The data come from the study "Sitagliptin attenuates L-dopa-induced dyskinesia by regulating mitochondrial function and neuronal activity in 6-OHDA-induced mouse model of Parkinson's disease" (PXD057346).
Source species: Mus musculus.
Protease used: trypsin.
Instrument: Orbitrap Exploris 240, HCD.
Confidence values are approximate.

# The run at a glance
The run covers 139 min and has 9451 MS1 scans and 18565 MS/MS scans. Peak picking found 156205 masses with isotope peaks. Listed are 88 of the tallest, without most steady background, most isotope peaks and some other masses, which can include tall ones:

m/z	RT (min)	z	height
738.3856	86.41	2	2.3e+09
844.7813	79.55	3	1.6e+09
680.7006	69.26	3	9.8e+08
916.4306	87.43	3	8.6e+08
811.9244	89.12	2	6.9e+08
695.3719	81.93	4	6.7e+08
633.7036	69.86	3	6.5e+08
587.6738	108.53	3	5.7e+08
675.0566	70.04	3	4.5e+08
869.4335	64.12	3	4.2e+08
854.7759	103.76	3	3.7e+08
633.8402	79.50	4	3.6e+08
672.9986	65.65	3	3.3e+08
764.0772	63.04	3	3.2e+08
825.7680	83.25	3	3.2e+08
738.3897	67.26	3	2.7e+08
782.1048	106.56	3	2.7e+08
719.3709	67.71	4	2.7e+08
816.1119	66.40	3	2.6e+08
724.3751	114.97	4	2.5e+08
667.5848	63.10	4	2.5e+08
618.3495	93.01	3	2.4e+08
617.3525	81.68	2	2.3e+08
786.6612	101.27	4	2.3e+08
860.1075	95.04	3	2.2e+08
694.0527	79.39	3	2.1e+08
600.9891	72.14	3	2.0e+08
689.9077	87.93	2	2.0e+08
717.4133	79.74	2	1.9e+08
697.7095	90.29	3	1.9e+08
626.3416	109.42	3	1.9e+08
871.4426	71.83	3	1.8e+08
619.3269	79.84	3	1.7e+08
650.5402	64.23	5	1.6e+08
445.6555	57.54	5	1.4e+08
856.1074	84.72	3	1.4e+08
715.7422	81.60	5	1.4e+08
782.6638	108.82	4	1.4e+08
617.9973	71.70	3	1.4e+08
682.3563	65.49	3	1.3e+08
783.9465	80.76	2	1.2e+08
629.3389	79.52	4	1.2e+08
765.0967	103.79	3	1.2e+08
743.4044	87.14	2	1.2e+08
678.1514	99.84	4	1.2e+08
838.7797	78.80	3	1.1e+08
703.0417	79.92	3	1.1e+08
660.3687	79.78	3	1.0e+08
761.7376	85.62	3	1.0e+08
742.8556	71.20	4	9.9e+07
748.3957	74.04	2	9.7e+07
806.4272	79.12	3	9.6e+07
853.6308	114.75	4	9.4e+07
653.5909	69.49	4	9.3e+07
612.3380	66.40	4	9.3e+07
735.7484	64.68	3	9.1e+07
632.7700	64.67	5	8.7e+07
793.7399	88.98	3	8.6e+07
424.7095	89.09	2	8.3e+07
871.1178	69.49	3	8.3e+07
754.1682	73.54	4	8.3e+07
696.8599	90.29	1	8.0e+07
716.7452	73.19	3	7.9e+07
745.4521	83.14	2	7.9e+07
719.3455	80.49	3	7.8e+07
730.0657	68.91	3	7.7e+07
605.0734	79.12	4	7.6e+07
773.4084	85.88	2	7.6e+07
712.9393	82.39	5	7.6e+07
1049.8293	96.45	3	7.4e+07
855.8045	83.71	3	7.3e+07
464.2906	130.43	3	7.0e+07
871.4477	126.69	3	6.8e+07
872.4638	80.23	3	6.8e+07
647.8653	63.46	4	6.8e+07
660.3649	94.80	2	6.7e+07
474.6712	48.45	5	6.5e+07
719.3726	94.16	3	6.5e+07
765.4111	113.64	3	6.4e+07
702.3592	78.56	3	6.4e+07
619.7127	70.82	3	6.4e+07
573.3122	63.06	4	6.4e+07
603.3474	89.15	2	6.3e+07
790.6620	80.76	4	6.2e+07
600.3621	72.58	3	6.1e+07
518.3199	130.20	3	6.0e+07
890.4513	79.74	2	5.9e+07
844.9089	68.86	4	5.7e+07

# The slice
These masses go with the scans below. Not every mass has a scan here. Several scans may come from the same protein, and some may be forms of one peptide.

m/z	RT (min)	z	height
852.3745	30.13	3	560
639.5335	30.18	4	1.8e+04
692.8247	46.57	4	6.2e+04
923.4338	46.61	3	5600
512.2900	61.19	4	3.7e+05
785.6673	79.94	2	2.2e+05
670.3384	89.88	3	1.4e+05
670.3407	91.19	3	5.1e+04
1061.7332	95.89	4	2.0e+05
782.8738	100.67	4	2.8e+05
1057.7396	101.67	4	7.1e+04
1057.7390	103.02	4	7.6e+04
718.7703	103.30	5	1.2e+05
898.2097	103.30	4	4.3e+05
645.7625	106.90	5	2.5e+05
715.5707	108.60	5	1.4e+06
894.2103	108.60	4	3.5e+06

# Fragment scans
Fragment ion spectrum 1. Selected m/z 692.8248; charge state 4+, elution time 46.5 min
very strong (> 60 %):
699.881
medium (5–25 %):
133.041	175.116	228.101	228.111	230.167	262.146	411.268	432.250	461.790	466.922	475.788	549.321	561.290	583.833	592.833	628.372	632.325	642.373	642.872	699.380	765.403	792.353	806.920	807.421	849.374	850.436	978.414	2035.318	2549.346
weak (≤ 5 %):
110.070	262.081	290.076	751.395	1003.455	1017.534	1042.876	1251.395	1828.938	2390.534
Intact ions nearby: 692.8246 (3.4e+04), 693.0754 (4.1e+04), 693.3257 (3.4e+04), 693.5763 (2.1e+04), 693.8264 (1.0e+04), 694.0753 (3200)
Suggested sequence: (tmt)-PK(tmt)HEFSVDMTC(cam)EGC(cam)AEAVSR (prob. 0.99)
Peak identities: immonium H = 110.07 | immonium C(cam) = 133.04 | y1 = 175.12 | intact tag = 230.17 | TC(cam) internal = 262.08 | y2 = 262.15 | C(cam)E internal = 290.08 | b3++ = 411.27 | y4 = 432.25 | b8+++ = 466.92 | b4++ = 475.79 | b5++ = 549.32 | y5 = 561.29 | b6-H2O++ = 583.83 | b6++ = 592.83 | y6 = 632.33 | b7++ = 642.37 | b7++ iso1 = 642.87 | b8++ = 699.88 | b9++ = 765.40 | y7 = 792.35 | b10-H2O++ = 806.92 | b10-H2O++ iso1 = 807.42 | y8 = 849.37 | y9 = 978.41

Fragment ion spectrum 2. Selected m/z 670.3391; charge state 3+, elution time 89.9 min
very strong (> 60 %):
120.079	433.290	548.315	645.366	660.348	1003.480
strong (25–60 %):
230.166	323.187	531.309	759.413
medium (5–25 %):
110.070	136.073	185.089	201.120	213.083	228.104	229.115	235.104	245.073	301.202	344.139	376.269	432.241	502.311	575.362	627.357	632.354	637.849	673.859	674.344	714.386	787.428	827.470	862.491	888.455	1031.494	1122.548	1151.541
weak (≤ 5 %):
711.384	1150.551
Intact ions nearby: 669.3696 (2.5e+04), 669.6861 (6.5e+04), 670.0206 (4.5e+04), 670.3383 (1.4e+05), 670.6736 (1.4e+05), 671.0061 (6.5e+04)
Suggested sequence: (tmt)-AMVEVEDFVDPN(deam)GK(tmt) (prob. 0.99)
Peak identities: immonium F = 120.08 | DP-CO internal = 185.09 | VE-CO internal = 201.12 | DP internal = 213.08 | VE internal = 229.12 | intact tag = 230.17 | ED internal = 245.07 | b1 = 301.20 | y4++ = 323.19 | VED internal = 344.14 | y1 = 376.27 | b2 = 432.24 | y2 = 433.29 | b3 = 531.31 | y3 = 548.32 | y4-H2O = 627.36 | a4 = 632.35 | y4 = 645.37 | b4 = 660.35 | b5 = 759.41 | b6 = 888.46 | b7 = 1003.48 | a8 = 1122.55 | b8 = 1150.55

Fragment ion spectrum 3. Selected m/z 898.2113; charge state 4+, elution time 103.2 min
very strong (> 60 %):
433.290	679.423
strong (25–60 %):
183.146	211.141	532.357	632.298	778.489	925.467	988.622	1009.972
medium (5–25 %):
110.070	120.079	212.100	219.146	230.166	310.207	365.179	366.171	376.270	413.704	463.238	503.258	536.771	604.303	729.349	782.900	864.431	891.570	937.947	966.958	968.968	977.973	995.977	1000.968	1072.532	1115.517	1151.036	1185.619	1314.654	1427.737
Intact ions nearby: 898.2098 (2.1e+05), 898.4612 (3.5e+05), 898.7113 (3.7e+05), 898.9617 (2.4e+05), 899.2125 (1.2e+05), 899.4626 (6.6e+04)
Suggested sequence: (tmt)-GSEEPPVFLEIHYM(ox)GSPNATEAPLVFVGK(tmt) (prob. 0.99)
Peak identities: immonium H = 110.07 | immonium F = 120.08 | PL-CO internal = 183.15 | PL internal = 211.14 | PN internal = 212.10 | intact tag = 230.17 | PLV internal = 310.21 | y1 = 376.27 | y2 = 433.29 | b3 = 503.26 | y3 = 532.36 | a4 = 604.30 | b4 = 632.30 | y4 = 679.42 | b5 = 729.35 | y5 = 778.49 | b12++ = 782.90 | b13++ = 864.43 | y6 = 891.57 | b7 = 925.47 | b14++ = 937.95 | y7 = 988.62 | b16-H2O++ = 1000.97 | b16++ = 1009.97 | b8 = 1072.53 | b18++ = 1115.52 | b19++ = 1151.04 | b9 = 1185.62 | b10 = 1314.65 | b11 = 1427.74

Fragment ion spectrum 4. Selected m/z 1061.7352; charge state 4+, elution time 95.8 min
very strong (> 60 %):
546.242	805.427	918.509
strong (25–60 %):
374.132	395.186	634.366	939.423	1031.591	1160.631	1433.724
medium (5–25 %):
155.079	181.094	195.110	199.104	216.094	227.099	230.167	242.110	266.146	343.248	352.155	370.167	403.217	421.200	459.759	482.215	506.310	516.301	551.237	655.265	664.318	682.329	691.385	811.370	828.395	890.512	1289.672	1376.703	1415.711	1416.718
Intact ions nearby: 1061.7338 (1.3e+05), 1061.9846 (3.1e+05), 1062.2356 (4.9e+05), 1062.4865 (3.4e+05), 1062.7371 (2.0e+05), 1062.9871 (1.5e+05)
Suggested sequence: (tmt)-LYQGNLLEESGPPPESM(ox)PEM(ox)PTTPPAESSIEQPGSQSA (prob. 0.90)
Peak identities: GP internal = 155.08 | PT-H2O internal = 181.09 | PP internal = 195.11 | PT internal = 199.10 | SQ internal = 216.09 | PE internal = 227.10 | intact tag = 230.17 | SGP internal = 242.11 | PPA internal = 266.15 | b1 = 343.25 | QPGS internal = 370.17 | M(ox)PE internal = 374.13 | PPAE internal = 395.19 | PPPE internal = 421.20 | PPAES internal = 482.22 | b2 = 506.31 | y6 = 546.24 | b3 = 634.37 | PPPESM(ox) internal = 655.27 | b4 = 691.39 | b5 = 805.43 | a6 = 890.51 | b6 = 918.51 | b7 = 1031.59 | b8 = 1160.63 | b9 = 1289.67 | b10 = 1376.70 | b11-H2O = 1415.71 | b11-H2O iso1 = 1416.72 | b11 = 1433.72

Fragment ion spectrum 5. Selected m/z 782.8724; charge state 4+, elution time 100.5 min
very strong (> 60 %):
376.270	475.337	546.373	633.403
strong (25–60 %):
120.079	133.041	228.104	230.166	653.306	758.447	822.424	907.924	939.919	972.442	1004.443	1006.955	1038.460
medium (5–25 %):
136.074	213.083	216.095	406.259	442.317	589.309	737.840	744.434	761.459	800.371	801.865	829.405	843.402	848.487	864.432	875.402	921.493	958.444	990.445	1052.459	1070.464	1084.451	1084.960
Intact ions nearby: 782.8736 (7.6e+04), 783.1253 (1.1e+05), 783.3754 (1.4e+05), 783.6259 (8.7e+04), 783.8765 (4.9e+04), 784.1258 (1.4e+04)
Suggested sequence: (tmt)-M(ox)FEFQNFERQFEEC(cam)ISQSAVK(tmt) (prob. 0.99)
Peak identities: immonium F = 120.08 | immonium C(cam) = 133.04 | SQ internal = 216.10 | intact tag = 230.17 | y1 = 376.27 | y2 = 475.34 | y3 = 546.37 | b3-CH4SO = 589.31 | y4 = 633.40 | b3 = 653.31 | b9++ = 737.84 | y5-NH3 = 744.43 | y5 = 761.46 | b4 = 800.37 | b10++ = 801.87 | y6 = 848.49 | b5-CH4SO = 864.43 | b11++ = 875.40 | b12++ = 939.92 | b13++ = 1004.44 | b14++ = 1084.45 | b14++ iso1 = 1084.96

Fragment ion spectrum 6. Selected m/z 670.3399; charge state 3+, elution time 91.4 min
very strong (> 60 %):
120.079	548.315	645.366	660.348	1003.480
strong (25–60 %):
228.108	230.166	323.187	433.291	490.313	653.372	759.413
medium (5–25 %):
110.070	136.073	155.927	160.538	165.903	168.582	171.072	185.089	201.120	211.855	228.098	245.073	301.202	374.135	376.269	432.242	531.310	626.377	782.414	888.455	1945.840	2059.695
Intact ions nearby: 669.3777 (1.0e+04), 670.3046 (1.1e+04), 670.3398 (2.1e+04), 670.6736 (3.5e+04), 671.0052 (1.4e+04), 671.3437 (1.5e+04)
The same precursor as scan 2, but 2 min later. Shared peaks include that scan's b5, b6, b7, y1, y2, y3, y4 and y4++.
Suggested sequence: (tmt)-AMVEVEDFVDPN(deam)GK(tmt) (prob. 0.90)
Peak identities: immonium F = 120.08 | intact tag = 230.17 | ED internal = 245.07 | b1 = 301.20 | y4++ = 323.19 | y1 = 376.27 | b2 = 432.24 | y2 = 433.29 | b3 = 531.31 | y3 = 548.32 | y4 = 645.37 | b4 = 660.35 | b5 = 759.41 | b6 = 888.46 | b7 = 1003.48

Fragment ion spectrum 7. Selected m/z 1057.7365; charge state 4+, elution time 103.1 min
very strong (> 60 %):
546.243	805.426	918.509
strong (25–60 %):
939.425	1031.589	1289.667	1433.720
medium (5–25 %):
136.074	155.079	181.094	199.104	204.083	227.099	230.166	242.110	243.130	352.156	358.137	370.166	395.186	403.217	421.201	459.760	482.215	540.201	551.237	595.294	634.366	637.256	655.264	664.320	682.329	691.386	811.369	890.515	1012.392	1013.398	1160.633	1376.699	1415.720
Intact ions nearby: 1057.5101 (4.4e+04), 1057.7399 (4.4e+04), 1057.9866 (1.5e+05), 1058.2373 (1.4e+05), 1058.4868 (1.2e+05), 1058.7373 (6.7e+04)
Suggested sequence: (tmt)-LYQGNLLEESGPPPESM(ox)PEMPTTPPAESSIEQPGSQSA (prob. 0.30); or (tmt)-LYQGNLLEESGPPPESMPEM(ox)PTTPPAESSIEQPGSQSA (prob. 0.30); or something else (prob. 0.40)
The site of the modification is ambiguous.
Peak identities for the first candidate: immonium Y = 136.07 | GP internal = 155.08 | PT-H2O internal = 181.09 | PT internal = 199.10 | PE internal = 227.10 | intact tag = 230.17 | SGP internal = 242.11 | LE internal = 243.13 | PEM internal = 358.14 | QPGS internal = 370.17 | PPAE internal = 395.19 | PPPE internal = 421.20 | PPAES internal = 482.22 | y6 = 546.24 | b3 = 634.37 | PPPESM(ox) internal = 655.26 | b4 = 691.39 | b5 = 805.43 | a6 = 890.52 | b6 = 918.51 | b7 = 1031.59 | b8 = 1160.63 | b9 = 1289.67 | b10 = 1376.70 | b11-H2O = 1415.72 | b11 = 1433.72

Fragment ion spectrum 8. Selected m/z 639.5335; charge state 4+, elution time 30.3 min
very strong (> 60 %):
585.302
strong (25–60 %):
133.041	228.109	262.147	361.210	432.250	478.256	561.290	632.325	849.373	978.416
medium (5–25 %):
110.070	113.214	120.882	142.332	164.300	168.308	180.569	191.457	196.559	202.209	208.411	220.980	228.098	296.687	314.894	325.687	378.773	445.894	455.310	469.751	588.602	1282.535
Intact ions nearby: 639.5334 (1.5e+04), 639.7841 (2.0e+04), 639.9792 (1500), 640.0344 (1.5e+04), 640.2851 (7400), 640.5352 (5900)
Compared with scan 1, this peptide measures about 213.17 Da lighter. Recurring here: scan 1's y2, y4, y5, y6, y8 and y9.
Suggested sequence: PK(tmt)HEFSVDM(ox)TC(cam)EGC(cam)AEAVSR (prob. 0.99)
Peak identities: immonium H = 110.07 | immonium C(cam) = 133.04 | y2 = 262.15 | b3++ = 296.69 | b4++ = 361.21 | y4 = 432.25 | b2 = 455.31 | b6++ = 478.26 | y5 = 561.29 | b8++ = 585.30 | y6 = 632.33 | y8 = 849.37 | y9 = 978.42

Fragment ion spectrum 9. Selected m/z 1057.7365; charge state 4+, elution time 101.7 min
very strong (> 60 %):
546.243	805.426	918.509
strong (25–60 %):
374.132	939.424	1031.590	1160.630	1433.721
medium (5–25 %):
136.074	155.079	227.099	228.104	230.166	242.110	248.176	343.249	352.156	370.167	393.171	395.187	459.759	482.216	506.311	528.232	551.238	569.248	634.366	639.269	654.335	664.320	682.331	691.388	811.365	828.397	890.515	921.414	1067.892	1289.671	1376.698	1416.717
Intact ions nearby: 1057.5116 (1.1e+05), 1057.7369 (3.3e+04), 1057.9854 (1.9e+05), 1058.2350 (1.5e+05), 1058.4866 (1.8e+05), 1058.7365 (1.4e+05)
Suggested sequence: (tmt)-LYQGNLLEESGPPPESM(ox)PEMPTTPPAESSIEQPGSQSA (prob. 0.45); or (tmt)-LYQGNLLEESGPPPESMPEM(ox)PTTPPAESSIEQPGSQSA (prob. 0.45)
The site of the modification is ambiguous.
Peak identities for the first candidate: immonium Y = 136.07 | GP internal = 155.08 | PE internal = 227.10 | intact tag = 230.17 | SGP internal = 242.11 | b1 = 343.25 | QPGS internal = 370.17 | M(ox)PE internal = 374.13 | PPAE internal = 395.19 | PPAES internal = 482.22 | b2 = 506.31 | y6-H2O = 528.23 | y6 = 546.24 | PPAESS internal = 569.25 | b3 = 634.37 | b4 = 691.39 | b5 = 805.43 | a6 = 890.52 | b6 = 918.51 | b7 = 1031.59 | b8 = 1160.63 | b9 = 1289.67 | b10 = 1376.70 | b11 = 1433.72

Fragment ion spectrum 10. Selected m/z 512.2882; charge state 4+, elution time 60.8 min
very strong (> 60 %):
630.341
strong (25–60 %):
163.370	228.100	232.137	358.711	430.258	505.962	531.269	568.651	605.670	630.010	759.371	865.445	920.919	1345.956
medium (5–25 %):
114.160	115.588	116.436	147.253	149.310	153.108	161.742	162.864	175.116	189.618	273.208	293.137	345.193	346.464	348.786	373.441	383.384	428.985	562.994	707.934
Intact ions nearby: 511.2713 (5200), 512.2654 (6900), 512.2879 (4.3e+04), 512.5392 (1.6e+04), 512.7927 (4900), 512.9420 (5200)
Suggested sequence: unknown

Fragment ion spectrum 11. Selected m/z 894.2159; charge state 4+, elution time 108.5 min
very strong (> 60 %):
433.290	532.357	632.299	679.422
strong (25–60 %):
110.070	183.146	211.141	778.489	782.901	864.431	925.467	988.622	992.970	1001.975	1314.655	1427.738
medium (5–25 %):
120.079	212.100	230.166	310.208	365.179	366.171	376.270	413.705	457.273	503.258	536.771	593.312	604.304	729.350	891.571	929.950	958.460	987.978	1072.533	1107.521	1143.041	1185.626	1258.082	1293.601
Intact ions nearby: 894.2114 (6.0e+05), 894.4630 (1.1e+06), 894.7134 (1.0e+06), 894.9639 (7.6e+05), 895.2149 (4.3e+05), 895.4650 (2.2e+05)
Relative to scan 3, the neutral mass is about 15.98 Da lighter. Recurring here: that scan's b13++, y1, y2, y3, y4, y5, y6 and y7. Moved by the same mass, divided by the ion's charge: that scan's b14++ to 929.95, b16++ to 1001.98, b18++ to 1107.52, b19++ to 1143.04.
Suggested sequence: (tmt)-GSEEPPVFLEIHYMGSPNATEAPLVFVGK(tmt) (prob. 0.90)
Peak identities: immonium H = 110.07 | immonium F = 120.08 | PL-CO internal = 183.15 | PL internal = 211.14 | PN internal = 212.10 | intact tag = 230.17 | PLV internal = 310.21 | y1 = 376.27 | y2 = 433.29 | PVFL internal = 457.27 | b3 = 503.26 | y3 = 532.36 | a4 = 604.30 | b4 = 632.30 | y4 = 679.42 | b5 = 729.35 | y5 = 778.49 | b12++ = 782.90 | b13++ = 864.43 | y6 = 891.57 | b7 = 925.47 | b14++ = 929.95 | b15++ = 958.46 | y7 = 988.62 | b16-H2O++ = 992.97 | b16++ = 1001.98 | b8 = 1072.53 | b18++ = 1107.52 | b19++ = 1143.04 | b9 = 1185.63 | b21++ = 1258.08 | b22++ = 1293.60 | b10 = 1314.66 | b11 = 1427.74

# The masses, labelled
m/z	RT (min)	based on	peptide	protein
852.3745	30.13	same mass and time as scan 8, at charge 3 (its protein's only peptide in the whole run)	PK(tmt)HEFSVDM(ox)TC(cam)EGC(cam)AEAVSR	Atox1 (rests on one peptide)
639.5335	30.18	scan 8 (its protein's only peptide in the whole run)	PK(tmt)HEFSVDM(ox)TC(cam)EGC(cam)AEAVSR	Atox1 (rests on one peptide)
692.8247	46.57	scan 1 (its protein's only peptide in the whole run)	(tmt)-PK(tmt)HEFSVDMTC(cam)EGC(cam)AEAVSR	Atox1 (rests on one peptide)
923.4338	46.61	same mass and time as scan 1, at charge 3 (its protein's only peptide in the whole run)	(tmt)-PK(tmt)HEFSVDMTC(cam)EGC(cam)AEAVSR	Atox1 (rests on one peptide)
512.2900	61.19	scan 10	unlabelled	-
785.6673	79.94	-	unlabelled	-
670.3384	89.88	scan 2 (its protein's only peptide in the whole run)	(tmt)-AMVEVEDFVDPN(deam)GK(tmt)	Gbf1 (rests on one peptide)
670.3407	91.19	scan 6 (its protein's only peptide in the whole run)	(tmt)-AMVEVEDFVDPN(deam)GK(tmt)	Gbf1 (rests on one peptide)
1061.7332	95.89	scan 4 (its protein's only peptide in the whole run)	(tmt)-LYQGNLLEESGPPPESM(ox)PEM(ox)PTTPPAESSIEQPGSQSA	Mrps18b (rests on one peptide)
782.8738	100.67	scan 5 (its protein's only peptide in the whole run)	(tmt)-M(ox)FEFQNFERQFEEC(cam)ISQSAVK(tmt)	Mfn2 (rests on one peptide)
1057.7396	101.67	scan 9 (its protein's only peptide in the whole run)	(tmt)-LYQGNLLEESGPPPESM(ox)PEMPTTPPAESSIEQPGSQSA (site uncertain)	Mrps18b (rests on one peptide)
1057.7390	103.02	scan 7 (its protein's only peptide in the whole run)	(tmt)-LYQGNLLEESGPPPESM(ox)PEMPTTPPAESSIEQPGSQSA (only a guess)	Mrps18b, if the peptide is right (rests on one peptide)
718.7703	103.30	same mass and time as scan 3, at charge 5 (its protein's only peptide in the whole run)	(tmt)-GSEEPPVFLEIHYM(ox)GSPNATEAPLVFVGK(tmt)	Lap3 (rests on one peptide)
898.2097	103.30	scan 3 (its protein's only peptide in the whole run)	(tmt)-GSEEPPVFLEIHYM(ox)GSPNATEAPLVFVGK(tmt)	Lap3 (rests on one peptide)
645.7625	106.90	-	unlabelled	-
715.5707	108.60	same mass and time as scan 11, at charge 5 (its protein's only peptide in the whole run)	(tmt)-GSEEPPVFLEIHYMGSPNATEAPLVFVGK(tmt)	Lap3 (rests on one peptide)
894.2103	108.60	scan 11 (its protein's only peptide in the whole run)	(tmt)-GSEEPPVFLEIHYMGSPNATEAPLVFVGK(tmt)	Lap3 (rests on one peptide)